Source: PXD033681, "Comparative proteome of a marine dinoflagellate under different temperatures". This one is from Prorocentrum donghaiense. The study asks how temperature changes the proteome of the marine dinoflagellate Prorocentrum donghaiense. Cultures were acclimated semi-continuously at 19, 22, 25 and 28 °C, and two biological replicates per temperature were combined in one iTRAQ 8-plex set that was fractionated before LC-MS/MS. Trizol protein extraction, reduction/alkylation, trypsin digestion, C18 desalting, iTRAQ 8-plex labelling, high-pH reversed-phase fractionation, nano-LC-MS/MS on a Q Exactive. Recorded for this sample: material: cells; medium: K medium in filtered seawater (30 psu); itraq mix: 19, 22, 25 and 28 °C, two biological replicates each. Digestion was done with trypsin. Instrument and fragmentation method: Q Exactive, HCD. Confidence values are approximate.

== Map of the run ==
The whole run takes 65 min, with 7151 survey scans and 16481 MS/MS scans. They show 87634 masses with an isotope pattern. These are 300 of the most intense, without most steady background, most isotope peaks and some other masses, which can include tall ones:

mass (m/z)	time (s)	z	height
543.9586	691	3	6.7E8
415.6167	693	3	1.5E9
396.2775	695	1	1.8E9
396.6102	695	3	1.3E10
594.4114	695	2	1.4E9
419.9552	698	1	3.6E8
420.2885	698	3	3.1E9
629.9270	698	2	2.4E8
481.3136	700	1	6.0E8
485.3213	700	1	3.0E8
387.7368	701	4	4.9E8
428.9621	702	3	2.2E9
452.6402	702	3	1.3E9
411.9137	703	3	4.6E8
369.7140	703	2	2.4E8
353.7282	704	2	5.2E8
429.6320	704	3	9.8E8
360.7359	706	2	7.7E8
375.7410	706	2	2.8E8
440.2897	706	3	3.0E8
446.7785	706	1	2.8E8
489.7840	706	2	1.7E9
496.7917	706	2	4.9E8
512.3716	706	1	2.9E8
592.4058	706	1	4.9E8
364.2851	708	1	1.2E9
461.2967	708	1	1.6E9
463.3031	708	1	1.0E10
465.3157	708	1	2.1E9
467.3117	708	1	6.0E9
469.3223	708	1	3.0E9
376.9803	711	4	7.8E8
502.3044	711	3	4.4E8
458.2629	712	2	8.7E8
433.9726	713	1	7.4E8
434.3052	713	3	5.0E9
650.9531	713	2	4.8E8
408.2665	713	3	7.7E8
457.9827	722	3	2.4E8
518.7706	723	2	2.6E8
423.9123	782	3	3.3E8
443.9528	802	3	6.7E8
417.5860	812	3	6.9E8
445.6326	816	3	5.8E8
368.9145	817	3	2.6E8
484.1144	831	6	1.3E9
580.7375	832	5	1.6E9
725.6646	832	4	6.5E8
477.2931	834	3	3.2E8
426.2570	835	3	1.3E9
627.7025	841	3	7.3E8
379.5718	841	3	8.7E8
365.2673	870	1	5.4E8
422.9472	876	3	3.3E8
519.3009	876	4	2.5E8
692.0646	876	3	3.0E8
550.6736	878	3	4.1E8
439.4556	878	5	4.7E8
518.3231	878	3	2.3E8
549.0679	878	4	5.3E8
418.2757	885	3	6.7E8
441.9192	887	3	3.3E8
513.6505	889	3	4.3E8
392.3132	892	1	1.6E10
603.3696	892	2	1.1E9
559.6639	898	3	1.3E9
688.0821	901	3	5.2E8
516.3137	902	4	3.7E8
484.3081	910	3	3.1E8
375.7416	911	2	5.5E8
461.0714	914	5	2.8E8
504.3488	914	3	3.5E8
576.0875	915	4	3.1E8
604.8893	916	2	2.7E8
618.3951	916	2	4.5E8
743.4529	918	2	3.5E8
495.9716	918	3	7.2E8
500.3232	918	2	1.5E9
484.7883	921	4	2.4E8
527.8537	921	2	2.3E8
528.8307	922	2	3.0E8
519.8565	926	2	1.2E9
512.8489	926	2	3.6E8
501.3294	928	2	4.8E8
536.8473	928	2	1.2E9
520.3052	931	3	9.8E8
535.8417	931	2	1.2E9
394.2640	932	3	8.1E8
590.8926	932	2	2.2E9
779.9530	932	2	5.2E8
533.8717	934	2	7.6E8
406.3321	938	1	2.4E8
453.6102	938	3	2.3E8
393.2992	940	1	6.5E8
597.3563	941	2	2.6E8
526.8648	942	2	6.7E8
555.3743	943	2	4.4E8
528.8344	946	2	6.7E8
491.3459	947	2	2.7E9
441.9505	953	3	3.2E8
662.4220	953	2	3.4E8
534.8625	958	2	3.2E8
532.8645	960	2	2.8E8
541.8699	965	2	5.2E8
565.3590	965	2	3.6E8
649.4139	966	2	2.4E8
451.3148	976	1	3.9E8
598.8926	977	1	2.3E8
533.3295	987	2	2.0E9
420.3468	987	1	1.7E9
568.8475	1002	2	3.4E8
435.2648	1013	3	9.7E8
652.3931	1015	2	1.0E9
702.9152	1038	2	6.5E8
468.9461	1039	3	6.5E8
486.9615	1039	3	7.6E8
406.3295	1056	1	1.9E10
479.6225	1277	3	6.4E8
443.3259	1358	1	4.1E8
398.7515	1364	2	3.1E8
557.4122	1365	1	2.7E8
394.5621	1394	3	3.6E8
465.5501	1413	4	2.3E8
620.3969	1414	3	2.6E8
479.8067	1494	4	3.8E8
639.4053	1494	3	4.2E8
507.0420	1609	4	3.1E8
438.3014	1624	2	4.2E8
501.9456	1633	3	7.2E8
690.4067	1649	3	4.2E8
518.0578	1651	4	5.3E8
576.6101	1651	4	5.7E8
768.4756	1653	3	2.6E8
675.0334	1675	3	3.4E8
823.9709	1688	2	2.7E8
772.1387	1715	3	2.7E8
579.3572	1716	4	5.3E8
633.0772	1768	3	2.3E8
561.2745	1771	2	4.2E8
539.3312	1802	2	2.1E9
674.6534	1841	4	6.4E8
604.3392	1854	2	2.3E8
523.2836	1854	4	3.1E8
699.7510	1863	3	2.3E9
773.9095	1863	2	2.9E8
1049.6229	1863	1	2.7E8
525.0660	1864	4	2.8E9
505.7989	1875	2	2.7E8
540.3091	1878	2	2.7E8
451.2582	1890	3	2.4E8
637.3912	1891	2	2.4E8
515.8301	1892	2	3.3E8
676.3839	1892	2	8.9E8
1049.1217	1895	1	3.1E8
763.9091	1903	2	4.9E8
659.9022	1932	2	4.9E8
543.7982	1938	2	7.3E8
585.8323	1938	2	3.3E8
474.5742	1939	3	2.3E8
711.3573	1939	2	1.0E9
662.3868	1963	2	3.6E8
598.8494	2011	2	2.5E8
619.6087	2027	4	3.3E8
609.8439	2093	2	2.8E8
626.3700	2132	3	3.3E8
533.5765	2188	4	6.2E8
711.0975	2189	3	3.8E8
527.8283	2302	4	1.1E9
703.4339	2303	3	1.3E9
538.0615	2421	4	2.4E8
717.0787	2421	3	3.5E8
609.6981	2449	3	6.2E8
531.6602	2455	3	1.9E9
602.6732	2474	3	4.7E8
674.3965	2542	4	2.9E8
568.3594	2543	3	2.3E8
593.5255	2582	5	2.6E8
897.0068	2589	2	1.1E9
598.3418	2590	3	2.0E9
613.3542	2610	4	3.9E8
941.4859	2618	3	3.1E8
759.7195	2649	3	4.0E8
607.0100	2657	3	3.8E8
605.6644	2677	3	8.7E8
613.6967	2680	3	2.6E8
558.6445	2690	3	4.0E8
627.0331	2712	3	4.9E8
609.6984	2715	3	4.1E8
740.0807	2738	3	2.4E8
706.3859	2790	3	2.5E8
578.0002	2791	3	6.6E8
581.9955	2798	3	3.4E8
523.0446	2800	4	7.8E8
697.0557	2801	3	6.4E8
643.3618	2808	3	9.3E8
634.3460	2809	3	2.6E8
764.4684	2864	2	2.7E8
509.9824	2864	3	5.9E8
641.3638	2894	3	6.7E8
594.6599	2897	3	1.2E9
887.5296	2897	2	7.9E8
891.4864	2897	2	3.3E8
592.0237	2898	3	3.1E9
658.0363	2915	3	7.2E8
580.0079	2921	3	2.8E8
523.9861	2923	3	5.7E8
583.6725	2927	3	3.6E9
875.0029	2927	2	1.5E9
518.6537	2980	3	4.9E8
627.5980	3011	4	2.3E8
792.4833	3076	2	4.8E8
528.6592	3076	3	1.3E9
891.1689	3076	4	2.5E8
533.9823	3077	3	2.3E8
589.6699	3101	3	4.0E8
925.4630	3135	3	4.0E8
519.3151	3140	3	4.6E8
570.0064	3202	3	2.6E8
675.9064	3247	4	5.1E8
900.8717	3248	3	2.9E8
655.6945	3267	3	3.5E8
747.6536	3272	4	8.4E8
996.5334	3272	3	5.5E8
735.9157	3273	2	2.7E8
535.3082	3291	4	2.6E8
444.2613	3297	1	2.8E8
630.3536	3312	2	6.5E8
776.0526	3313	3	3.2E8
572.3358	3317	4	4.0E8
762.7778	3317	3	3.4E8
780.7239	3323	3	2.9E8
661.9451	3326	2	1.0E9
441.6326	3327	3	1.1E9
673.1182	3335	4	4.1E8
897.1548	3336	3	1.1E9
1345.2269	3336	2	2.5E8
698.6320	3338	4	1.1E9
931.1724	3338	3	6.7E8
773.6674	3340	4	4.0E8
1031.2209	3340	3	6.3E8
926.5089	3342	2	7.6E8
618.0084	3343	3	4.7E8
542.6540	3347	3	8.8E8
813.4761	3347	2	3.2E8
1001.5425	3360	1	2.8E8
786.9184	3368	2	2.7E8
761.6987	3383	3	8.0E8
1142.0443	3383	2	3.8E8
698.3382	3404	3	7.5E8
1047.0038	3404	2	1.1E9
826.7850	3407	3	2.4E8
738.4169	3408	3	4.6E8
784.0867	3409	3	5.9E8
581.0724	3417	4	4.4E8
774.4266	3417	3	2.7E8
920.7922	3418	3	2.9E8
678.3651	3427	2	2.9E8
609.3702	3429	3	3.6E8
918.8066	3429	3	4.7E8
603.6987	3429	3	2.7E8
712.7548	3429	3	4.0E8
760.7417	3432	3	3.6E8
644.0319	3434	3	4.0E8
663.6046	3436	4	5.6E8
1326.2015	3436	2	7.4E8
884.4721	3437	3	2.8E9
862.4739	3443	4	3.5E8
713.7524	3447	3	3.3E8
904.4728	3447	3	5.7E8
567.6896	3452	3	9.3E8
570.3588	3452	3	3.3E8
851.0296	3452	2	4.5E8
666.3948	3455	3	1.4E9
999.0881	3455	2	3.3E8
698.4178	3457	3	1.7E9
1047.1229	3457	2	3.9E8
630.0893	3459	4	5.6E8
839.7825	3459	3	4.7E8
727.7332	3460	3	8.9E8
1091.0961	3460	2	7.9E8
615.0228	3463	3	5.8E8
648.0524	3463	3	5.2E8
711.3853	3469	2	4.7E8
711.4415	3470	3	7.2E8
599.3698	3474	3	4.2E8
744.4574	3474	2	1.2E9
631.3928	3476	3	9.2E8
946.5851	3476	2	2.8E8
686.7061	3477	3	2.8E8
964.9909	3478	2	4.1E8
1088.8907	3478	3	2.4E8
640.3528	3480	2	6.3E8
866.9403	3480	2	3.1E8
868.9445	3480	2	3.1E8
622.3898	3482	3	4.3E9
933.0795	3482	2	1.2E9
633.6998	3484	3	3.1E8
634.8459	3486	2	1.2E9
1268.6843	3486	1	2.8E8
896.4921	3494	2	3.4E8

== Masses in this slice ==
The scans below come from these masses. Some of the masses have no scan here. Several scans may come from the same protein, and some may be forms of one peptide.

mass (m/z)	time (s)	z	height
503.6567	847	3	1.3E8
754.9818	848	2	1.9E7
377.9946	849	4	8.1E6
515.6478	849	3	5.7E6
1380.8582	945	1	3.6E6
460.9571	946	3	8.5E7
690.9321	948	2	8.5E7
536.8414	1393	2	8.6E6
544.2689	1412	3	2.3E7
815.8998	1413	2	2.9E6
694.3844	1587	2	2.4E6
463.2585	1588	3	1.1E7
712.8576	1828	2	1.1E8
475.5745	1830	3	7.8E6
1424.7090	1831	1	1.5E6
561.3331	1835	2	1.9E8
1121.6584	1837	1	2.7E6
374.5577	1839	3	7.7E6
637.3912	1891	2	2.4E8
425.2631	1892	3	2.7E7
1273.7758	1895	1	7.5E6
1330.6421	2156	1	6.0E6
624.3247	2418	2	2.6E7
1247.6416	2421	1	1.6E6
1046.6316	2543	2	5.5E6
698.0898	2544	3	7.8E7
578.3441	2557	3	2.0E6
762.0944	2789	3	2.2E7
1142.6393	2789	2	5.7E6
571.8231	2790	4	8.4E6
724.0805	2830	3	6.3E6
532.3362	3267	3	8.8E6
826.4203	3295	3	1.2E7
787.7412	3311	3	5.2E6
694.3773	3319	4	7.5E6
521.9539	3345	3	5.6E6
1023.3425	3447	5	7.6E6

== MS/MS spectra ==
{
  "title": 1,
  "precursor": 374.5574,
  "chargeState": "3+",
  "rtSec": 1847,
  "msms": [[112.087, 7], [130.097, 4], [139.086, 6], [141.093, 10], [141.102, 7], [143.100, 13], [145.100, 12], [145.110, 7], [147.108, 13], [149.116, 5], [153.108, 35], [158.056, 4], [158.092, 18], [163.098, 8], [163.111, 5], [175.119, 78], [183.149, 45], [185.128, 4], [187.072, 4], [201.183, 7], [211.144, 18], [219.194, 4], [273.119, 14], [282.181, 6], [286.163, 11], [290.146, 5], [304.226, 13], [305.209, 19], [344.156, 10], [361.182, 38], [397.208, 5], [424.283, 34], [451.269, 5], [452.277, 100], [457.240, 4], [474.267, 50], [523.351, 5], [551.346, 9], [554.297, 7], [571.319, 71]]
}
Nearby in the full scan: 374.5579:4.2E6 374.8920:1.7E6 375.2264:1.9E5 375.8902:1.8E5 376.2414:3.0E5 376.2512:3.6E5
Candidates, best first:
- [+304.2054]-FVPLADR - 99%
From: 10 kDa heat shock protein, mitochondrial (PCOR1329_LOCUS44054, A0ABN9U0A1, Prorocentrum cordatum)
Marked peaks:
112.087 → immonium R-NH3
158.092 → y1-NH3
175.119 → y1
183.149 → internal-PL-CO
185.128 → internal-LA
187.072 → internal-AD
211.144 → internal-PL
273.119 → y2-NH3
282.181 → internal-PLA
286.163 → y5^2
290.146 → y2
344.156 → y3-NH3
361.182 → y3
397.208 → internal-PLAD
424.283 → a1
452.277 → b1
457.240 → y4-NH3
474.267 → y4
523.351 → a2
551.346 → b2
554.297 → y5-NH3
571.319 → y5

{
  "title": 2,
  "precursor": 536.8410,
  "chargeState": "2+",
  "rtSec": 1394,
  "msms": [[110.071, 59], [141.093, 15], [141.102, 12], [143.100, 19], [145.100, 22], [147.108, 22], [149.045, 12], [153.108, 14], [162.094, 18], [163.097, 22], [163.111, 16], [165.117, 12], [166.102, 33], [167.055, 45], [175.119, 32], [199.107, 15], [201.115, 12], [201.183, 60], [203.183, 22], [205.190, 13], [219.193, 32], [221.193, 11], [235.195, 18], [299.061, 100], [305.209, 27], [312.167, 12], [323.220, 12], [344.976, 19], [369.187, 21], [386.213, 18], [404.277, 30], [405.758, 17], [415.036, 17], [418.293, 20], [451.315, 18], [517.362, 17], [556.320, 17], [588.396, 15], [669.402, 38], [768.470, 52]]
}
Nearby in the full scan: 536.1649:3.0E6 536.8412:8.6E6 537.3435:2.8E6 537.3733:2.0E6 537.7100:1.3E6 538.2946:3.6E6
Candidates, best first:
- [+304.2054]-VLAVGPGR - 99%
From: 10 kDa heat shock protein, mitochondrial (PCOR1329_LOCUS44054, A0ABN9U0A1, Prorocentrum cordatum)
Marked peaks:
175.119 → y1
305.209 → whole tag
312.167 → y3-NH3
369.187 → y4-NH3
386.213 → y4
404.277 → b1
517.362 → b2
556.320 → y6
588.396 → b3
669.402 → y7

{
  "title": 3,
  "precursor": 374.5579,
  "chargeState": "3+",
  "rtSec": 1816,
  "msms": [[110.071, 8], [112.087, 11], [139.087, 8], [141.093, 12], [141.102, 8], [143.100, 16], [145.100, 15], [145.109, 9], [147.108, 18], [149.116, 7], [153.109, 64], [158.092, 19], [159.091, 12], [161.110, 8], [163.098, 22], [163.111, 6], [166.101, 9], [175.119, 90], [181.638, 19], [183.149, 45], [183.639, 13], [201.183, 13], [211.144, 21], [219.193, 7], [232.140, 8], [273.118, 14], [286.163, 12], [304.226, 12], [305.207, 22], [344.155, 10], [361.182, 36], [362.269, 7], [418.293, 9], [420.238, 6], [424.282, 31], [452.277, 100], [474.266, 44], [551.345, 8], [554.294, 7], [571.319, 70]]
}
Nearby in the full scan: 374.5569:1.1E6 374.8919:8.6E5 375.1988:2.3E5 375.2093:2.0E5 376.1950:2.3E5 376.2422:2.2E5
Same precursor as scan 1. Recurring here: scan 1's b1, b2, y1, y3, y4, y5 and y5^2.
Candidates, best first:
- [+304.2054]-FVPLADR - 99%
From: 10 kDa heat shock protein, mitochondrial (PCOR1329_LOCUS44054, A0ABN9U0A1, Prorocentrum cordatum)
Marked peaks:
112.087 → immonium R-NH3
158.092 → y1-NH3
175.119 → y1
183.149 → internal-PL-CO
211.144 → internal-PL
273.118 → y2-NH3
286.163 → y5^2
344.155 → y3-NH3
361.182 → y3
424.282 → a1
452.277 → b1
474.266 → y4
551.345 → b2
554.294 → y5-NH3
571.319 → y5

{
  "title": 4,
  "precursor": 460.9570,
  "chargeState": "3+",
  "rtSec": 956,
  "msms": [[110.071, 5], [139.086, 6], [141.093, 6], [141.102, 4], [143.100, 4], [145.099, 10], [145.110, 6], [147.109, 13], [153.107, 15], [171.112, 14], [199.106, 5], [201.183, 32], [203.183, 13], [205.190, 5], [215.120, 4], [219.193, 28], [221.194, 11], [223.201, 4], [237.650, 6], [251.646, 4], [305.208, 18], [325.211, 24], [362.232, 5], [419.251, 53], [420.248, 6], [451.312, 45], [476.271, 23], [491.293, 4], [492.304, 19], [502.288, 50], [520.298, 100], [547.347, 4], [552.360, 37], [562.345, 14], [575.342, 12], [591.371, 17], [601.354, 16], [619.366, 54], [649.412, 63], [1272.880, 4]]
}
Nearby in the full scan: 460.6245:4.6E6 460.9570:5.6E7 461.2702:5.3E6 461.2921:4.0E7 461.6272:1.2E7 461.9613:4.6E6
Candidates, best first:
- [+304.2054]-NTVIPTK[+304.2054] - 90%
From: Uncharacterized protein (PCOR1329_LOCUS55976, A0ABN9V9W4, Prorocentrum cordatum)
Marked peaks:
171.112 → internal-PT-CO
199.106 → internal-PT
305.208 → whole tag
325.211 → y3^2
419.251 → b1
451.312 → y1
492.304 → a2
502.288 → b2-H2O
520.298 → b2
552.360 → y2
591.371 → a3
601.354 → b3-H2O
619.366 → b3
649.412 → y3

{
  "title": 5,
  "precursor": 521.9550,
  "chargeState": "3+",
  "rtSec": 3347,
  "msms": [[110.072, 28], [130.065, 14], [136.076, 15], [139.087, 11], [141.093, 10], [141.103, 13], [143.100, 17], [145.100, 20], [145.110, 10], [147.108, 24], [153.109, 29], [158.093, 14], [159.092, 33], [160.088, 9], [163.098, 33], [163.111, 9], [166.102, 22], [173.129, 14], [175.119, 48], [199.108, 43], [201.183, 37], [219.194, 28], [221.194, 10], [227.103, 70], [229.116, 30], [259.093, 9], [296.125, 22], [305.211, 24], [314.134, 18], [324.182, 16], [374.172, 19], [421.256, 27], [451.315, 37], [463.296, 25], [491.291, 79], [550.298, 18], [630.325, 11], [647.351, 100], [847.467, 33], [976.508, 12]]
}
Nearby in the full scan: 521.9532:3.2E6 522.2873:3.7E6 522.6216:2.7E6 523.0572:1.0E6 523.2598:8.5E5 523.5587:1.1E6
Candidates, best first:
- [+304.2054]-WPQ[+0.9840]SLPEFVR - 85%
- [+304.2054]-WPQSLPEFVR selected as M+1 - 15%
The extra dalton could be deamidation or an isotope peak.
From: Glutamine amidotransferase type-2 domain-containing protein (PCOR1329_LOCUS29592, A0ABN9SHM4, Prorocentrum cordatum)
Marked peaks, taking the likeliest candidate:
158.093 → y1-NH3
159.092 → immonium W
175.119 → y1
296.125 → internal-PQ[+0.9840]S-H2O
305.211 → whole tag
314.134 → internal-PQ[+0.9840]S
324.182 → y5^2
374.172 → internal-PEF
421.256 → y3
463.296 → a1
491.291 → b1
550.298 → y4
630.325 → y5-NH3
647.351 → y5
847.467 → y7
976.508 → y8

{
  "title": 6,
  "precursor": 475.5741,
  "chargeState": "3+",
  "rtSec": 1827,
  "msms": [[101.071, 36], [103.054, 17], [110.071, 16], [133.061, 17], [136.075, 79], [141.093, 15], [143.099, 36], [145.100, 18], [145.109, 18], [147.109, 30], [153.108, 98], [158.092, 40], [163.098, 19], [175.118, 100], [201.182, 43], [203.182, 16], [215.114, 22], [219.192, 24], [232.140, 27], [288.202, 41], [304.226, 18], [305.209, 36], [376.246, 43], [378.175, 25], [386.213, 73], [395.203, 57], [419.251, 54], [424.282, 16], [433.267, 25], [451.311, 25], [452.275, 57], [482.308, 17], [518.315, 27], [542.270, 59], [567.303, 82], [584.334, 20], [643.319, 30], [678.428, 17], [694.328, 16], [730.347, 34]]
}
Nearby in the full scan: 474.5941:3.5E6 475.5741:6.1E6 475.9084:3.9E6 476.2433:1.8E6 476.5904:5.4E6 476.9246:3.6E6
Candidates, best first:
- [+304.2054]-FDQSTFYGR - 99%
From: Sidoreflexin (PCOR1329_LOCUS58042, A0ABN9VII3, Prorocentrum cordatum)
Marked peaks:
101.071 → immonium Q
136.075 → immonium Y
158.092 → y1-NH3
175.118 → y1
215.114 → y2-NH3
232.140 → y2
378.175 → y3-NH3
395.203 → y3
424.282 → a1
452.275 → b1
542.270 → y4
567.303 → b2
643.319 → y5
730.347 → y6

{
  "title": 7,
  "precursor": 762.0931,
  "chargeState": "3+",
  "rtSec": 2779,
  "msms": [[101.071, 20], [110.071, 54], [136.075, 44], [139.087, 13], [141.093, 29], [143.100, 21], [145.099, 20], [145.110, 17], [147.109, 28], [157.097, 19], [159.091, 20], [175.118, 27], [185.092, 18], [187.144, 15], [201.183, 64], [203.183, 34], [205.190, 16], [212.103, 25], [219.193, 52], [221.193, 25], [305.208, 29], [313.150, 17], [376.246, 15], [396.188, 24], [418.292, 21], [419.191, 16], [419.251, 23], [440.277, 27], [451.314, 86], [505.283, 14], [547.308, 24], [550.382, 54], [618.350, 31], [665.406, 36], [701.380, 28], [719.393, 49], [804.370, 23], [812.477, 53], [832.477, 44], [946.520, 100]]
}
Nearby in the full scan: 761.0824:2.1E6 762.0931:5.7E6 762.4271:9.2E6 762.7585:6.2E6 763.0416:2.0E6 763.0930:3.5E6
Candidates, best first:
- [+304.2054]-NQATINPSQTLFDVK[+304.2054] - 99%
From: Uncharacterized protein (PCOR1329_LOCUS55976, A0ABN9V9W4, Prorocentrum cordatum)
Marked peaks:
101.071 → immonium Q
157.097 → internal-PS-CO
185.092 → internal-PS
212.103 → internal-NP
305.208 → whole tag
313.150 → internal-PSQ
419.251 → b1
451.314 → y1
547.308 → b2
550.382 → y2
618.350 → b3
665.406 → y3
701.380 → b4-H2O
719.393 → b4
812.477 → y4
832.477 → b5
946.520 → b6

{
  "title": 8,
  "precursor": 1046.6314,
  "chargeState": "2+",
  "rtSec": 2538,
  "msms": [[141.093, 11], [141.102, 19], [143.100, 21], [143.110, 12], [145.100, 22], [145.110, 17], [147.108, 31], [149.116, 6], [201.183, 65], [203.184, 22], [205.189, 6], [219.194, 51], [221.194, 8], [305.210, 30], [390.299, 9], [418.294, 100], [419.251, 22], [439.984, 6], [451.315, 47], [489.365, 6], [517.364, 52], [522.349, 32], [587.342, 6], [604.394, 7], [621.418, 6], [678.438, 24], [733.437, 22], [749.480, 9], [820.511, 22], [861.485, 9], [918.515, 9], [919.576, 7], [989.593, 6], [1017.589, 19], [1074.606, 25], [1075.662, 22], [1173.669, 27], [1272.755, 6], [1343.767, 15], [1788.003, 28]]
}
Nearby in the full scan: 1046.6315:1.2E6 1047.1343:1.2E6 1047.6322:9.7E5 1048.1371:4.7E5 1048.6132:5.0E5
Candidates, best first:
- [+304.2054]-LVSEQGVGVVAAGVAK[+304.2054] - 99%
From: Glutamine amidotransferase type-2 domain-containing protein (PCOR1329_LOCUS29592, A0ABN9SHM4, Prorocentrum cordatum)
Marked peaks:
305.210 → whole tag
390.299 → a1
418.294 → b1
451.315 → y1
489.365 → a2
517.364 → b2
522.349 → y2
604.394 → b3
621.418 → y3
678.438 → y4
733.437 → b4
749.480 → y5
820.511 → y6
861.485 → b5
918.515 → b6
919.576 → y7
989.593 → a7
1017.589 → b7
1074.606 → b8
1075.662 → y9
1173.669 → b9
1272.755 → b10
1343.767 → b11

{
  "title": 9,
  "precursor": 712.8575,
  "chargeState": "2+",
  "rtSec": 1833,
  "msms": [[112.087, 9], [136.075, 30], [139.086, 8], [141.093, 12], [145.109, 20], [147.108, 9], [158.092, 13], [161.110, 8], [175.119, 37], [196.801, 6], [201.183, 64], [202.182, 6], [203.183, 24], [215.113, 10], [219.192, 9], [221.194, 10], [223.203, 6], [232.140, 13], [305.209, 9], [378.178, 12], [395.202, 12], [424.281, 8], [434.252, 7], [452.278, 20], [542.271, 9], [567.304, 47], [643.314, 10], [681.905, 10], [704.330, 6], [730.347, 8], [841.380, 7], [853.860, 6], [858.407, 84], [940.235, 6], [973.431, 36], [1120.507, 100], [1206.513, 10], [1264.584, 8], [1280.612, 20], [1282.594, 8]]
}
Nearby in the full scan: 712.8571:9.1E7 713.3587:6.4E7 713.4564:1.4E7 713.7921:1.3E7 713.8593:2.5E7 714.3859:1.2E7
The same neutral mass as scan 6, at another charge and at about the same time. Recurring here: that scan's b1, b2, y1, y2, y3, y4, y5 and y6.
Candidates, best first:
- [+304.2054]-FDQSTFYGR - 99%
From: Sidoreflexin (PCOR1329_LOCUS58042, A0ABN9VII3, Prorocentrum cordatum)
Marked peaks:
112.087 → immonium R-NH3
136.075 → immonium Y
158.092 → y1-NH3
175.119 → y1
215.113 → y2-NH3
232.140 → y2
305.209 → whole tag
378.178 → y3-NH3
395.202 → y3
424.281 → a1
452.278 → b1
542.271 → y4
567.304 → b2
643.314 → y5
730.347 → y6
841.380 → y7-NH3
858.407 → y7
973.431 → y8

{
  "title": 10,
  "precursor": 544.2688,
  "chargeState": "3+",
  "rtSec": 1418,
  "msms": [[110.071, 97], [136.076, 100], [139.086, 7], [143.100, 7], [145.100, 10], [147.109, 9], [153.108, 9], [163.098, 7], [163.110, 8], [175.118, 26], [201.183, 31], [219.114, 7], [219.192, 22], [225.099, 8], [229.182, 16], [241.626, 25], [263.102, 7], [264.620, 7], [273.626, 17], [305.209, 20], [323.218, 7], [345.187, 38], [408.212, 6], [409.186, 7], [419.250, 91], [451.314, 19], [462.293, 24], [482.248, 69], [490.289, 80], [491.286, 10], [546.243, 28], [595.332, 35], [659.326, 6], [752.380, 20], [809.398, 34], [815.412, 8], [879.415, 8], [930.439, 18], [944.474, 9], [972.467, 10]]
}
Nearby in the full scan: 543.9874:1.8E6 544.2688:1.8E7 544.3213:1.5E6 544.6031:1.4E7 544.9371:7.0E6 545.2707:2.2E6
Candidates, best first:
- [+304.2054]-NAFDGYIHSM[+15.9949]R - 99%
From: Uncharacterized protein (PCOR1329_LOCUS55976, A0ABN9V9W4, Prorocentrum cordatum)
Marked peaks:
110.071 → immonium H
136.076 → immonium Y
175.118 → y1
225.099 → internal-HS
241.626 → y4-CH4SO^2
263.102 → internal-FD
264.620 → y4-H2O^2
273.626 → y4^2
305.209 → whole tag
345.187 → y3-CH4SO
409.186 → y3
419.250 → b1
462.293 → a2
482.248 → y4-CH4SO
490.289 → b2
546.243 → y4
595.332 → y5-CH4SO
659.326 → y5
752.380 → b4
809.398 → b5
815.412 → y7-CH4SO
879.415 → y7
930.439 → y8-CH4SO
944.474 → a6
972.467 → b6

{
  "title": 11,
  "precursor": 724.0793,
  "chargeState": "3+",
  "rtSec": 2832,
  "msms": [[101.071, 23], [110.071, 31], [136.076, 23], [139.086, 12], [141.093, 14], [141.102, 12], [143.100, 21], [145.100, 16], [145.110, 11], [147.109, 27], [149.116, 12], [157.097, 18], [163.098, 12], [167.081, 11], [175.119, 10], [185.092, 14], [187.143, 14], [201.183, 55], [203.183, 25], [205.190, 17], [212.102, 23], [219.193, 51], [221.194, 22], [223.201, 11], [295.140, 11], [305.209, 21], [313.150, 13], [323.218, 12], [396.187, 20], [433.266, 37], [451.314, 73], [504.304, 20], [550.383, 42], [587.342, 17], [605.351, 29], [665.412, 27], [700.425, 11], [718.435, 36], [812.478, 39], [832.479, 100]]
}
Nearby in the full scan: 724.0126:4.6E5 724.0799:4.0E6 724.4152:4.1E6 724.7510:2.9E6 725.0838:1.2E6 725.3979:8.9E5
Against scan 7, this peptide measures about 114.04 Da lighter. Recurring here: scan 7's y1, y2, y3 and y4. Shifted by that mass: scan 7's b2 to 433.266 (b1 here), b3 to 504.304 (b2 here), b4 to 605.351 (b3 here), b5 to 718.435 (b4 here), b6 to 832.479 (b5 here).
Candidates, best first:
- [+304.2054]-QATINPSQTLFDVK[+304.2054] - 99%
From: Uncharacterized protein (PCOR1329_LOCUS55976, A0ABN9V9W4, Prorocentrum cordatum)
Marked peaks:
101.071 → immonium Q
157.097 → internal-PS-CO
167.081 → internal-PS-H2O
185.092 → internal-PS
212.102 → internal-NP
295.140 → internal-PSQ-H2O
305.209 → whole tag
313.150 → internal-PSQ
433.266 → b1
451.314 → y1
504.304 → b2
550.383 → y2
587.342 → b3-H2O
605.351 → b3
665.412 → y3
700.425 → b4-H2O
718.435 → b4
812.478 → y4
832.479 → b5

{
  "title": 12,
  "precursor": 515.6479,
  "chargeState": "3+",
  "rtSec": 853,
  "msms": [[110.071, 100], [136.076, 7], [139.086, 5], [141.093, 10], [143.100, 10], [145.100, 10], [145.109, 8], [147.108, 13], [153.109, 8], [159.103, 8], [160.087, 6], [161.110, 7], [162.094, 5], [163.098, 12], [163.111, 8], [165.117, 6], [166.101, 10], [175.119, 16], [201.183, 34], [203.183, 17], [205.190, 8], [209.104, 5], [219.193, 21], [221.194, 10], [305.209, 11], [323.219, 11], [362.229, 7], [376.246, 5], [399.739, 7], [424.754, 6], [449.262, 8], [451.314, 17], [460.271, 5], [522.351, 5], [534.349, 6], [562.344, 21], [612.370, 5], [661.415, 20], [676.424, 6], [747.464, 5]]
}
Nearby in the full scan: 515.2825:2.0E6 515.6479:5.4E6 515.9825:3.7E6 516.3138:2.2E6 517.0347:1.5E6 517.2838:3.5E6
Candidates, best first:
- [+304.2054]-GSLVHAGPAK[+304.2054] - 95%
From: Carotenoid oxygenase (PCOR1329_LOCUS67802, A0ABN9WIX6, Prorocentrum cordatum)
Marked peaks:
110.071 → immonium H
305.209 → whole tag
362.229 → b1
399.739 → b5^2
449.262 → b2
451.314 → y1
522.351 → y2
534.349 → a3
562.344 → b3
661.415 → b4
676.424 → y4
747.464 → y5

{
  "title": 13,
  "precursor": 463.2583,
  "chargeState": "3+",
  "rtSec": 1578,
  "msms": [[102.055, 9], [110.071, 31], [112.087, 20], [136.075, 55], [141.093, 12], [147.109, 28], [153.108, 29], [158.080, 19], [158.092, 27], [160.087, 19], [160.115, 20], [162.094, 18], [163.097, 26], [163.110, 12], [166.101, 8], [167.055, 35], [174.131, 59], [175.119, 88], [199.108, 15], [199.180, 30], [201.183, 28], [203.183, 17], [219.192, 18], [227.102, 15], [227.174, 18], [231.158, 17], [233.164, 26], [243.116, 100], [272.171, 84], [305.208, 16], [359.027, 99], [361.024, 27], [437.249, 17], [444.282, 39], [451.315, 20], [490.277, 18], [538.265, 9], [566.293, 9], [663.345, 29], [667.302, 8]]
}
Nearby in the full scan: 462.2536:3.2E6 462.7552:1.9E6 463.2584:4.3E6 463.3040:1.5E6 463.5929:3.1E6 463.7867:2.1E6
Candidates, best first:
- [+304.2054]-RIFEEYAR - 99%
From: Glutamine amidotransferase type-2 domain-containing protein (PCOR1329_LOCUS29592, A0ABN9SHM4, Prorocentrum cordatum)
Marked peaks:
102.055 → immonium E
112.087 → immonium R-NH3
136.075 → immonium Y
158.092 → y1-NH3
175.119 → y1
231.158 → b1^2
490.277 → b5^2
538.265 → y4
667.302 → y5

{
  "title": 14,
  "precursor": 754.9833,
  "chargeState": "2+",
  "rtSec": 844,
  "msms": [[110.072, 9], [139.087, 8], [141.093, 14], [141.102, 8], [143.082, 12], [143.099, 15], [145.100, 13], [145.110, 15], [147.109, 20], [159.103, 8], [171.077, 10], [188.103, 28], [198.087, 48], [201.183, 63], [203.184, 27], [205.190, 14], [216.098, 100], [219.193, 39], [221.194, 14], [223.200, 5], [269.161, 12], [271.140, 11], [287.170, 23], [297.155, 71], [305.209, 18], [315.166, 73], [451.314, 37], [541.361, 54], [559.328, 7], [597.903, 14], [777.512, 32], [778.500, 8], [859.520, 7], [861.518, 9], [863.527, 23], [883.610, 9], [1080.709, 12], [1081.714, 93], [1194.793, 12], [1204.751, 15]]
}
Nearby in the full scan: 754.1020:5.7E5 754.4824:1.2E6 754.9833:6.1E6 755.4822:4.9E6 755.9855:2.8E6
Candidates, best first:
- NTVIPTK[+304.2054]K[+304.2054] - 98%
From: Uncharacterized protein (PCOR1329_LOCUS55976, A0ABN9V9W4, Prorocentrum cordatum)
Marked peaks:
188.103 → a2
198.087 → b2-H2O
216.098 → b2
287.170 → a3
297.155 → b3-H2O
305.209 → whole tag
315.166 → b3
451.314 → y1
541.361 → y4^2
597.903 → y5^2
883.610 → y2
1081.714 → y4
1194.793 → y5

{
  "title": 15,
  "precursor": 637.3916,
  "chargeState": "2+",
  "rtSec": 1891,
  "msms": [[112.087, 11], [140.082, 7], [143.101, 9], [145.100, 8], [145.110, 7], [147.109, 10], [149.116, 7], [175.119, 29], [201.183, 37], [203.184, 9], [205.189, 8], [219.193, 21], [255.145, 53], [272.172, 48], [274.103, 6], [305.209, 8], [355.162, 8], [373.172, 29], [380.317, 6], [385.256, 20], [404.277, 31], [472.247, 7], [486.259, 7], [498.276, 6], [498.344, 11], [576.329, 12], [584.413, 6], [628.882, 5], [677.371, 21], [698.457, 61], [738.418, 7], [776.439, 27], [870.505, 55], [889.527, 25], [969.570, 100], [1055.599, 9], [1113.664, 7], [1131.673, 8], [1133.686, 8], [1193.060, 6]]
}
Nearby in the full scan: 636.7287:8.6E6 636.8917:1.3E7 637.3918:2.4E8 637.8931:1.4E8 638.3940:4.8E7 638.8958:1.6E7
Candidates, best first:
- [+304.2054]-VGDTVIIPR - 99%
From: 10 kDa heat shock protein, mitochondrial (PCOR1329_LOCUS44054, A0ABN9U0A1, Prorocentrum cordatum)
Marked peaks:
112.087 → immonium R-NH3
175.119 → y1
255.145 → y2-NH3
272.172 → y2
274.103 → internal-GDT
373.172 → internal-GDTV
385.256 → y3
404.277 → b1
498.344 → y4
576.329 → b3
628.882 → p-NH3^2
677.371 → b4
698.457 → y6
776.439 → b5
870.505 → y8
889.527 → b6

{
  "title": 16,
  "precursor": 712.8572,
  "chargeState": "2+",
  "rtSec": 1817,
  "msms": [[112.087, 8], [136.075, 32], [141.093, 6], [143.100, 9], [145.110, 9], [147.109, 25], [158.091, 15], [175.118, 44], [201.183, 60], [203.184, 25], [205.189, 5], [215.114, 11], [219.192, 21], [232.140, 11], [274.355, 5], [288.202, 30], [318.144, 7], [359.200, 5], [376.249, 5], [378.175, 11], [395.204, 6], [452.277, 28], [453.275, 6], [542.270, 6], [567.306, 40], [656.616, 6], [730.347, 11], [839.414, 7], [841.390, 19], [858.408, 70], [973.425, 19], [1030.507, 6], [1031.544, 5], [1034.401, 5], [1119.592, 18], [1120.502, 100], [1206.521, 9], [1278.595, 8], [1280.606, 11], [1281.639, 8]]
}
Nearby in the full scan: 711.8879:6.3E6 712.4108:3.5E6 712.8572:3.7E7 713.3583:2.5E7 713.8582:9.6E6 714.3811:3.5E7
Same precursor as scan 9 and at about the same time. Recurring here: that scan's b2, y1, y2, y3, y4, y6, y7 and y8.
Candidates, best first:
- [+304.2054]-FDQSTFYGR - 99%
From: Sidoreflexin (PCOR1329_LOCUS58042, A0ABN9VII3, Prorocentrum cordatum)
Marked peaks:
112.087 → immonium R-NH3
136.075 → immonium Y
158.091 → y1-NH3
175.118 → y1
215.114 → y2-NH3
232.140 → y2
378.175 → y3-NH3
395.204 → y3
452.277 → b1
542.270 → y4
567.306 → b2
730.347 → y6
841.390 → y7-NH3
858.408 → y7
973.425 → y8
1030.507 → b6

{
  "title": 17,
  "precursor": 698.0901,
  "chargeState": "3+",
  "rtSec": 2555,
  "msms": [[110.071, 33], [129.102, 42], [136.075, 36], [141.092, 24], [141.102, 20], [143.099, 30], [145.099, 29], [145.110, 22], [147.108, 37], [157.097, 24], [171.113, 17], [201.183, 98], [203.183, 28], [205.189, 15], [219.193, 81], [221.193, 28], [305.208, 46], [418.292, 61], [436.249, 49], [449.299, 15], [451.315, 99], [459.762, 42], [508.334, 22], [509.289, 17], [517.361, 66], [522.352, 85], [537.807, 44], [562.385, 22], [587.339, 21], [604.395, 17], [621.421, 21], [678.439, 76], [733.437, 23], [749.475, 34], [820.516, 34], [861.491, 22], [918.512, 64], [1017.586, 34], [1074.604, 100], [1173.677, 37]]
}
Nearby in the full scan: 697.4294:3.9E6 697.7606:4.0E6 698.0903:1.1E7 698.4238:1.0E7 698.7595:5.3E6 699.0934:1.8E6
Same neutral mass as scan 8, at another charge and at about the same time. The peaks in common include scan 8's b8, b9, y1, y2, y3, y4, y5 and y6.
Candidates, best first:
- [+304.2054]-LVSEQGVGVVAAGVAK[+304.2054] - 99%
From: Glutamine amidotransferase type-2 domain-containing protein (PCOR1329_LOCUS29592, A0ABN9SHM4, Prorocentrum cordatum)
Marked peaks:
129.102 → internal-GV-CO
157.097 → internal-GV
171.113 → internal-VA
305.208 → whole tag
418.292 → b1
451.315 → y1
517.361 → b2
522.352 → y2
604.395 → b3
621.421 → y3
678.439 → y4
733.437 → b4
749.475 → y5
820.516 → y6
861.491 → b5
918.512 → b6
1017.586 → b7
1074.604 → b8
1173.677 → b9

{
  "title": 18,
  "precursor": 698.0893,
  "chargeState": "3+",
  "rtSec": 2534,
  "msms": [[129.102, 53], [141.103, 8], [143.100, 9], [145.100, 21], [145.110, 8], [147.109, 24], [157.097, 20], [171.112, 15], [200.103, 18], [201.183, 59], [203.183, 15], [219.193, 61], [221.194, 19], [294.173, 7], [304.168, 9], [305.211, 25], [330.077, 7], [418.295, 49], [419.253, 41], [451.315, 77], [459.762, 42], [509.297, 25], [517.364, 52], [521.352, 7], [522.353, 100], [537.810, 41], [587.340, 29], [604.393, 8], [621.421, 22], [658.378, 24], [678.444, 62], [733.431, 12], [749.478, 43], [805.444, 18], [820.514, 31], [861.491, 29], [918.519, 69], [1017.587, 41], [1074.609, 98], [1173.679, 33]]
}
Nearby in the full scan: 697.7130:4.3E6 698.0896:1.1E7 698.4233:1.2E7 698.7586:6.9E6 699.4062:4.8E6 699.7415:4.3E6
The same neutral mass as scan 8, in a different charge state and at about the same time. Recurring here: that scan's b8, b9, y1, y2, y3, y4, y5 and y6.
Candidates, best first:
- [+304.2054]-LVSEQGVGVVAAGVAK[+304.2054] - 99%
From: Glutamine amidotransferase type-2 domain-containing protein (PCOR1329_LOCUS29592, A0ABN9SHM4, Prorocentrum cordatum)
Marked peaks:
129.102 → internal-GV-CO
157.097 → internal-GV
171.112 → internal-VA
200.103 → internal-AAG
305.211 → whole tag
418.295 → b1
451.315 → y1
517.364 → b2
522.353 → y2
604.393 → b3
621.421 → y3
678.444 → y4
733.431 → b4
749.478 → y5
820.514 → y6
861.491 → b5
918.519 → b6
1017.587 → b7
1074.609 → b8
1173.679 → b9

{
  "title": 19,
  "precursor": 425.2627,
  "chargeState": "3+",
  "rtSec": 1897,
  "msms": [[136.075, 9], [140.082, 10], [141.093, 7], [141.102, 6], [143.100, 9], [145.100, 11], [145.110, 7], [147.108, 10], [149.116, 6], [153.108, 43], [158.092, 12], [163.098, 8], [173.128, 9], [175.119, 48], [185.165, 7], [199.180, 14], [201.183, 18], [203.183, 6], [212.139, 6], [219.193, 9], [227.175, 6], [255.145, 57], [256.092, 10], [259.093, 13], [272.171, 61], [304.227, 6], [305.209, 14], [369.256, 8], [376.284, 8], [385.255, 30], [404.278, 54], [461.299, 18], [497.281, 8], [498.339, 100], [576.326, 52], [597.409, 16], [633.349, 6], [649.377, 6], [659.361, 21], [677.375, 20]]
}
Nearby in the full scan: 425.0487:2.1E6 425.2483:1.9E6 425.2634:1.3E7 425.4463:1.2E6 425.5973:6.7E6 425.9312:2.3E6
Same neutral mass as scan 15, at another charge and at about the same time. Recurring here: that scan's b1, b3, b4, y1, y2, y3 and y4.
Candidates, best first:
- [+304.2054]-VGDTVIIPR - 99%
From: 10 kDa heat shock protein, mitochondrial (PCOR1329_LOCUS44054, A0ABN9U0A1, Prorocentrum cordatum)
Marked peaks:
158.092 → y1-NH3
175.119 → y1
199.180 → internal-II-CO
227.175 → internal-II
255.145 → y2-NH3
272.171 → y2
376.284 → a1
385.255 → y3
404.278 → b1
461.299 → b2
498.339 → y4
576.326 → b3
597.409 → y5
649.377 → a4
659.361 → b4-H2O
677.375 → b4

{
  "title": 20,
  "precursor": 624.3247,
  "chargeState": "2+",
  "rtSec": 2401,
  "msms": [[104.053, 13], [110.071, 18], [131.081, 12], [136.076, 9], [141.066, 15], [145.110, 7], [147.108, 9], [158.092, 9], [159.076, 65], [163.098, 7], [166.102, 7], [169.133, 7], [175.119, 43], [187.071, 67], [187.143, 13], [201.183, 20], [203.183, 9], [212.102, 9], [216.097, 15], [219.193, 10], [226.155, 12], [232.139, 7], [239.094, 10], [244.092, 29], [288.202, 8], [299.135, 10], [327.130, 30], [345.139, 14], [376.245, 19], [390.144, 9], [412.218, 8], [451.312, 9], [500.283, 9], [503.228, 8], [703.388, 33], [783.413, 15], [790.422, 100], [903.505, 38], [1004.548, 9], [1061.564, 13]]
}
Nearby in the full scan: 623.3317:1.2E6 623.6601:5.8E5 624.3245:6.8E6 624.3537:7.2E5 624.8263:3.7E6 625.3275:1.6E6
Candidates, best first:
- DAGTISGMNILR - 99%
From: Uncharacterized protein (PCOR1329_LOCUS55976, A0ABN9V9W4, Prorocentrum cordatum)
Marked peaks:
104.053 → immonium M
158.092 → y1-NH3
159.076 → a2
175.119 → y1
187.071 → b2
216.097 → a3
244.092 → b3
288.202 → y2
327.130 → b4-H2O
345.139 → b4
390.144 → internal-SGMN
703.388 → y6
790.422 → y7
903.505 → y8
1004.548 → y9
1061.564 → y10

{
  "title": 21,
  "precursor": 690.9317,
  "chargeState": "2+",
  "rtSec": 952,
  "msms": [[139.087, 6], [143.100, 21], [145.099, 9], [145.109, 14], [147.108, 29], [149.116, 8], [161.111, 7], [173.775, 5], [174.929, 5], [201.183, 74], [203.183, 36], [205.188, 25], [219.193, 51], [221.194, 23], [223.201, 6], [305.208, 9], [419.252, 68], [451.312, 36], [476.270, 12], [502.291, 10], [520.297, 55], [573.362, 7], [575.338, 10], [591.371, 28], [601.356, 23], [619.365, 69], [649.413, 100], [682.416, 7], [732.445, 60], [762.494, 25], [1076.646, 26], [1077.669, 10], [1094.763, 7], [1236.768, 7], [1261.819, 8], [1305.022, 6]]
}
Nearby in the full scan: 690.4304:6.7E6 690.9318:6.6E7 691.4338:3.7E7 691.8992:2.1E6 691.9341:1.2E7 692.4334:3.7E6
The same neutral mass as scan 4, in a different charge state and at about the same time. Recurring here: that scan's b1, b2, b3, y1 and y3.
Candidates, best first:
- [+304.2054]-NTVIPTK[+304.2054] - 90%
From: Uncharacterized protein (PCOR1329_LOCUS55976, A0ABN9V9W4, Prorocentrum cordatum)
Marked peaks:
305.208 → whole tag
419.252 → b1
451.312 → y1
502.291 → b2-H2O
520.297 → b2
591.371 → a3
601.356 → b3-H2O
619.365 → b3
649.413 → y3
682.416 → p-NH3^2
732.445 → b4
762.494 → y4

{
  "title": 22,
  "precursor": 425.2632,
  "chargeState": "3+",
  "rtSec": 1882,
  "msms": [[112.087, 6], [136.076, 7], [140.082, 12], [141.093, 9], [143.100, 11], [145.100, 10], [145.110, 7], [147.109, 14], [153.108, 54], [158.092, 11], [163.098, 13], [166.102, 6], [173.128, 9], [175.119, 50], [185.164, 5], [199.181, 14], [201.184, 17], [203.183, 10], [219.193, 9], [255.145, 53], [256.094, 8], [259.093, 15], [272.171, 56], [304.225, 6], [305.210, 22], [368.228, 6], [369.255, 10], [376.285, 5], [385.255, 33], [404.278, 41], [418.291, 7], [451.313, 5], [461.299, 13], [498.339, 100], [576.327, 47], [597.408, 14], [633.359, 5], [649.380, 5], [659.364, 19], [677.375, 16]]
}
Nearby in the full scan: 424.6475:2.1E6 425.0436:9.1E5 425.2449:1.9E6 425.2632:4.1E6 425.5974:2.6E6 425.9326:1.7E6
Same neutral mass as scan 15, at another charge and at about the same time. Recurring here: scan 15's b1, b3, b4, y1, y2, y3 and y4.
Candidates, best first:
- [+304.2054]-VGDTVIIPR - 99%
From: 10 kDa heat shock protein, mitochondrial (PCOR1329_LOCUS44054, A0ABN9U0A1, Prorocentrum cordatum)
Marked peaks:
112.087 → immonium R-NH3
158.092 → y1-NH3
175.119 → y1
255.145 → y2-NH3
272.171 → y2
305.210 → whole tag
368.228 → y3-NH3
376.285 → a1
385.255 → y3
404.278 → b1
461.299 → b2
498.339 → y4
576.327 → b3
597.408 → y5
649.380 → a4
659.364 → b4-H2O
677.375 → b4

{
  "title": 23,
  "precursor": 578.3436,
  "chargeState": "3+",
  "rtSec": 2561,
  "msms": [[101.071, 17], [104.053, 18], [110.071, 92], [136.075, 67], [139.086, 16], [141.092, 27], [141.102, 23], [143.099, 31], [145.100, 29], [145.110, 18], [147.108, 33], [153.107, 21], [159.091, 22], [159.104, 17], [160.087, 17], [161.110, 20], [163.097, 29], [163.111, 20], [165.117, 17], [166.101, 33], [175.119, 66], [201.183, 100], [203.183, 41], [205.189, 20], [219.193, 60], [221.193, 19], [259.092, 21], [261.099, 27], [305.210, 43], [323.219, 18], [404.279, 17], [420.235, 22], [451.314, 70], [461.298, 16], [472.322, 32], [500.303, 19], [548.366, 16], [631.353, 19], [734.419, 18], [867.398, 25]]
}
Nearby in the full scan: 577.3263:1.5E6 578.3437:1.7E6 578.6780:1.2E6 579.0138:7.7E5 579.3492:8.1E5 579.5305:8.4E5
Candidates, best first:
- [+304.2054]-K[+304.2054]FDFDVVVR - 90%
From: Serine/threonine-protein phosphatase (PCOR1329_LOCUS12119, A0ABN9QL86, Prorocentrum cordatum)
Marked peaks:
175.119 → y1
305.210 → whole tag
472.322 → y4
500.303 → b3^2
631.353 → b5^2
734.419 → y6

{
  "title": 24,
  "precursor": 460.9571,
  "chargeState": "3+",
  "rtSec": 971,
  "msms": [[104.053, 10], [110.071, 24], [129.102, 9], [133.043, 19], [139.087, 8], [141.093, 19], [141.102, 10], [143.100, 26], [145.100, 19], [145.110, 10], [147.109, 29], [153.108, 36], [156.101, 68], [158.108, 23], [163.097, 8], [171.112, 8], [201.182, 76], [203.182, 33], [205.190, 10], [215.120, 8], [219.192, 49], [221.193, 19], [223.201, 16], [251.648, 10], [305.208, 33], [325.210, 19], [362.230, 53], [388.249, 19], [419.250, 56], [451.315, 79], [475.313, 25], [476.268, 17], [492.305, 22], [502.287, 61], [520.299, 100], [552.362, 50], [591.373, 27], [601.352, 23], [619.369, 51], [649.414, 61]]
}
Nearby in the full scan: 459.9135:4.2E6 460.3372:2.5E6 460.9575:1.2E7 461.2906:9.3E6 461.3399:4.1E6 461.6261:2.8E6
The same precursor as scan 4 and at about the same time. Shared peaks include that scan's b1, b2, b3, y1, y2, y3 and y3^2.
Candidates, best first:
- [+304.2054]-NTVIPTK[+304.2054] - 90%
From: Uncharacterized protein (PCOR1329_LOCUS55976, A0ABN9V9W4, Prorocentrum cordatum)
Marked peaks:
305.208 → whole tag
325.210 → y3^2
419.250 → b1
451.315 → y1
492.305 → a2
502.287 → b2-H2O
520.299 → b2
552.362 → y2
591.373 → a3
601.352 → b3-H2O
619.369 → b3
649.414 → y3

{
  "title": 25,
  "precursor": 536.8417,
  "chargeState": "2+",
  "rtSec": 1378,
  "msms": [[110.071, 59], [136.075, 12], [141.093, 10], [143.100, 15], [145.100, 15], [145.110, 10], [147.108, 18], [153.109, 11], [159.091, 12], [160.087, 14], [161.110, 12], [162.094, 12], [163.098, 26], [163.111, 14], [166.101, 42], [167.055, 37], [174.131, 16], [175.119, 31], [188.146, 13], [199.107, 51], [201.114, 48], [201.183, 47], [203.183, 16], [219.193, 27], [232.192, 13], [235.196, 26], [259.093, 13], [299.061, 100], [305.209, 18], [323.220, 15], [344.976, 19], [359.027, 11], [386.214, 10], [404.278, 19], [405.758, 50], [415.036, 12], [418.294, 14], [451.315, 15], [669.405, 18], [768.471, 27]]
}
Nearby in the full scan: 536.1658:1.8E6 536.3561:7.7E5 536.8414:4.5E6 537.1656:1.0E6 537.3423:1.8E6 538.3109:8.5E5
The same precursor as scan 2 and at about the same time. Recurring here: that scan's b1, y1, y4 and y7.
Candidates, best first:
- [+304.2054]-VLAVGPGR - 90%
From: 10 kDa heat shock protein, mitochondrial (PCOR1329_LOCUS44054, A0ABN9U0A1, Prorocentrum cordatum)
Marked peaks:
175.119 → y1
386.214 → y4
404.278 → b1
669.405 → y7

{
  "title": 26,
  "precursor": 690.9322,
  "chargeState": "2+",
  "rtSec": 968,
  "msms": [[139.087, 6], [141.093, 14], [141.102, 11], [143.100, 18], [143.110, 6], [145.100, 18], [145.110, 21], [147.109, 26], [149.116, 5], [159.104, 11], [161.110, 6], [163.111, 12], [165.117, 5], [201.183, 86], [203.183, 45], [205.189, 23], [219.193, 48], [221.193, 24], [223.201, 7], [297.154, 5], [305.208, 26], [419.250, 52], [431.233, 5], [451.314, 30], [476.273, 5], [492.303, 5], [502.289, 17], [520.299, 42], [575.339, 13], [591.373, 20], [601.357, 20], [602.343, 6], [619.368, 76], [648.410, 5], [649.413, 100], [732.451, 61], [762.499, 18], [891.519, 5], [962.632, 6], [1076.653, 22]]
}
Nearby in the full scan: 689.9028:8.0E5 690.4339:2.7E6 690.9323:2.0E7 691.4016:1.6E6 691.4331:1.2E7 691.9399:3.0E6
The same neutral mass as scan 24, in a different charge state and at about the same time. Shared peaks include that scan's b1, b2, b3, y1 and y3.
Candidates, best first:
- [+304.2054]-NTVIPTK[+304.2054] - 98%
From: Uncharacterized protein (PCOR1329_LOCUS55976, A0ABN9V9W4, Prorocentrum cordatum)
Marked peaks:
305.208 → whole tag
419.250 → b1
451.314 → y1
492.303 → a2
502.289 → b2-H2O
520.299 → b2
591.373 → a3
601.357 → b3-H2O
602.343 → b3-NH3
619.368 → b3
649.413 → y3
732.451 → b4
762.499 → y4

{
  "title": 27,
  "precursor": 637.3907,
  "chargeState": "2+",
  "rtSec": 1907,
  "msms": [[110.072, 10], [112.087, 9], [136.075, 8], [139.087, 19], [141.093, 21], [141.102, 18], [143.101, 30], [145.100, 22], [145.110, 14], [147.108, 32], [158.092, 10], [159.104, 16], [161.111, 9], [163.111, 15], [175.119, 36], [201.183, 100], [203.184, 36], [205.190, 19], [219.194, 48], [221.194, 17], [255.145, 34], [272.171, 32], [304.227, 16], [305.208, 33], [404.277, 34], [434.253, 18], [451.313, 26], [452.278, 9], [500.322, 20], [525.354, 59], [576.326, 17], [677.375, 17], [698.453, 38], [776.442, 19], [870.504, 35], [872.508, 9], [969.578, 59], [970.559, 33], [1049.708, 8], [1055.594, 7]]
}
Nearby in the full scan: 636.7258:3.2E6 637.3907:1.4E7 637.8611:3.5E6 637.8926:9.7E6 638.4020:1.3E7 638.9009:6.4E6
The same neutral mass as scan 19, in a different charge state and at about the same time. The peaks in common include scan 19's b1, b3, b4, y1 and y2.
Candidates, best first:
- [+304.2054]-VGDTVIIPR - 99%
From: 10 kDa heat shock protein, mitochondrial (PCOR1329_LOCUS44054, A0ABN9U0A1, Prorocentrum cordatum)
Marked peaks:
112.087 → immonium R-NH3
158.092 → y1-NH3
175.119 → y1
255.145 → y2-NH3
272.171 → y2
404.277 → b1
576.326 → b3
677.375 → b4
698.453 → y6
776.442 → b5
870.504 → y8

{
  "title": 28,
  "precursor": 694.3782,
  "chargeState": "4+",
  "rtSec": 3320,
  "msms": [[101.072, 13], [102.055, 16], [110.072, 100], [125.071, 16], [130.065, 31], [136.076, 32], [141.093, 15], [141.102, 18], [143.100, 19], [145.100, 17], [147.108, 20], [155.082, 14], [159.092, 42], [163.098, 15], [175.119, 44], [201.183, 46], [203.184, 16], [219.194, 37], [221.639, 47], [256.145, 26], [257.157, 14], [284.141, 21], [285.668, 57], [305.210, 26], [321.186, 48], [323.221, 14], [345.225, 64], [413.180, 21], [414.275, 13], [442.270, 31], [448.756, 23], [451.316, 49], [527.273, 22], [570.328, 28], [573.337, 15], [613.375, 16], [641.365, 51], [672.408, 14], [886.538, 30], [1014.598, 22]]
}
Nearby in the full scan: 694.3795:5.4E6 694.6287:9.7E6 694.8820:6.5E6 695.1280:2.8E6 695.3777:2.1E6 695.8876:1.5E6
Candidates, best first:
- [+304.2054]-HAGAPWELGLAESHQTLVLN[+0.9840]GLR - 98%
From: Glutamine amidotransferase type-2 domain-containing protein (PCOR1329_LOCUS29592, A0ABN9SHM4, Prorocentrum cordatum)
Marked peaks:
101.072 → immonium Q
102.055 → immonium E
110.072 → immonium H
159.092 → immonium W
175.119 → y1
221.639 → b1^2
256.145 → internal-PW-CO
257.157 → b2^2
284.141 → internal-PW
285.668 → b3^2
305.210 → whole tag
321.186 → b4^2
345.225 → y3
413.180 → internal-PWE
414.275 → a1
442.270 → b1
527.273 → b7^2
570.328 → b3
573.337 → y5
613.375 → a4
641.365 → b4
672.408 → y6
886.538 → y8
1014.598 → y9

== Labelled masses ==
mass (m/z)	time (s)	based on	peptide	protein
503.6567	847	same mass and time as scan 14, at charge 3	NTVIPTK[+304.2054]K[+304.2054]	Uncharacterized protein (A0ABN9V9W4)
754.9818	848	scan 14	NTVIPTK[+304.2054]K[+304.2054]	Uncharacterized protein (A0ABN9V9W4)
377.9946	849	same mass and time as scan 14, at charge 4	NTVIPTK[+304.2054]K[+304.2054]	Uncharacterized protein (A0ABN9V9W4)
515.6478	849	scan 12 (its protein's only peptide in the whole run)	[+304.2054]-GSLVHAGPAK[+304.2054]	Carotenoid oxygenase (A0ABN9WIX6) (rests on one peptide)
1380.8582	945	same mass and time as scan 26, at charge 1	[+304.2054]-NTVIPTK[+304.2054]	Uncharacterized protein (A0ABN9V9W4)
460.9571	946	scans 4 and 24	[+304.2054]-NTVIPTK[+304.2054]	Uncharacterized protein (A0ABN9V9W4)
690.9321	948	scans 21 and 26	[+304.2054]-NTVIPTK[+304.2054]	Uncharacterized protein (A0ABN9V9W4)
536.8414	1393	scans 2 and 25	[+304.2054]-VLAVGPGR	10 kDa heat shock protein, mitochondrial (A0ABN9U0A1)
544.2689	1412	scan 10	[+304.2054]-NAFDGYIHSM[+15.9949]R	Uncharacterized protein (A0ABN9V9W4)
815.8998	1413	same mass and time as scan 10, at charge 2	[+304.2054]-NAFDGYIHSM[+15.9949]R	Uncharacterized protein (A0ABN9V9W4)
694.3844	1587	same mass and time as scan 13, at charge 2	[+304.2054]-RIFEEYAR	Glutamine amidotransferase type-2 domain-containing protein (A0ABN9SHM4)
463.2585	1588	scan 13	[+304.2054]-RIFEEYAR	Glutamine amidotransferase type-2 domain-containing protein (A0ABN9SHM4)
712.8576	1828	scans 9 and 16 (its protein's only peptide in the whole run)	[+304.2054]-FDQSTFYGR	Sidoreflexin (A0ABN9VII3) (rests on one peptide)
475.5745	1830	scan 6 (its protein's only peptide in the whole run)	[+304.2054]-FDQSTFYGR	Sidoreflexin (A0ABN9VII3) (rests on one peptide)
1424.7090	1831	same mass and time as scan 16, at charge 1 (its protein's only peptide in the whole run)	[+304.2054]-FDQSTFYGR	Sidoreflexin (A0ABN9VII3) (rests on one peptide)
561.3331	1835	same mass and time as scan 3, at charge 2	[+304.2054]-FVPLADR	10 kDa heat shock protein, mitochondrial (A0ABN9U0A1)
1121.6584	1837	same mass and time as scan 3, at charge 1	[+304.2054]-FVPLADR	10 kDa heat shock protein, mitochondrial (A0ABN9U0A1)
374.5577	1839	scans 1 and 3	[+304.2054]-FVPLADR	10 kDa heat shock protein, mitochondrial (A0ABN9U0A1)
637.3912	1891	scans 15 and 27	[+304.2054]-VGDTVIIPR	10 kDa heat shock protein, mitochondrial (A0ABN9U0A1)
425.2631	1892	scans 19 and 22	[+304.2054]-VGDTVIIPR	10 kDa heat shock protein, mitochondrial (A0ABN9U0A1)
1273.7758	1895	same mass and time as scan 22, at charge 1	[+304.2054]-VGDTVIIPR	10 kDa heat shock protein, mitochondrial (A0ABN9U0A1)
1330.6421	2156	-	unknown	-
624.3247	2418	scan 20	DAGTISGMNILR	Uncharacterized protein (A0ABN9V9W4)
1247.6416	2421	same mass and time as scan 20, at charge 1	DAGTISGMNILR	Uncharacterized protein (A0ABN9V9W4)
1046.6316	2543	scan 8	[+304.2054]-LVSEQGVGVVAAGVAK[+304.2054]	Glutamine amidotransferase type-2 domain-containing protein (A0ABN9SHM4)
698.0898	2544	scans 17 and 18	[+304.2054]-LVSEQGVGVVAAGVAK[+304.2054]	Glutamine amidotransferase type-2 domain-containing protein (A0ABN9SHM4)
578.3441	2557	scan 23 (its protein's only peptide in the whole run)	[+304.2054]-K[+304.2054]FDFDVVVR	Serine/threonine-protein phosphatase (A0ABN9QL86) (rests on one peptide)
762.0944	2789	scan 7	[+304.2054]-NQATINPSQTLFDVK[+304.2054]	Uncharacterized protein (A0ABN9V9W4)
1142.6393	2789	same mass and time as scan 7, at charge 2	[+304.2054]-NQATINPSQTLFDVK[+304.2054]	Uncharacterized protein (A0ABN9V9W4)
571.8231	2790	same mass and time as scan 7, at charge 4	[+304.2054]-NQATINPSQTLFDVK[+304.2054]	Uncharacterized protein (A0ABN9V9W4)
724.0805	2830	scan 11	[+304.2054]-QATINPSQTLFDVK[+304.2054]	Uncharacterized protein (A0ABN9V9W4)
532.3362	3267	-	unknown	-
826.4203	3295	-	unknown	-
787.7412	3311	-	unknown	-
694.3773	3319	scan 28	[+304.2054]-HAGAPWELGLAESHQTLVLN[+0.9840]GLR	Glutamine amidotransferase type-2 domain-containing protein (A0ABN9SHM4)
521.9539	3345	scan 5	[+304.2054]-WPQ[+0.9840]SLPEFVR	Glutamine amidotransferase type-2 domain-containing protein (A0ABN9SHM4)
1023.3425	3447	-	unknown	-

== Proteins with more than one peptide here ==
- Scans 1, 2, 3, 15, 19, 22, 25 and 27: 3 peptides of 10 kDa heat shock protein, mitochondrial (PCOR1329_LOCUS44054, A0ABN9U0A1, Prorocentrum cordatum). These scans cover residues 8-14, 45-52 and 66-74 of its 102 residues.
- Scans 4, 7, 10, 11, 14, 20, 21, 24 and 26: 6 peptides of Uncharacterized protein (PCOR1329_LOCUS55976, A0ABN9V9W4, Prorocentrum cordatum). These scans cover residues 81-95, 184-195, 436-443 and 559-569 of its 1576 residues.
- Scans 5, 8, 13, 17, 18 and 28: 4 peptides of Glutamine amidotransferase type-2 domain-containing protein (PCOR1329_LOCUS29592, A0ABN9SHM4, Prorocentrum cordatum). These scans cover residues 123-130, 1078-1093, 1118-1140 and 1544-1553 of its 1898 residues.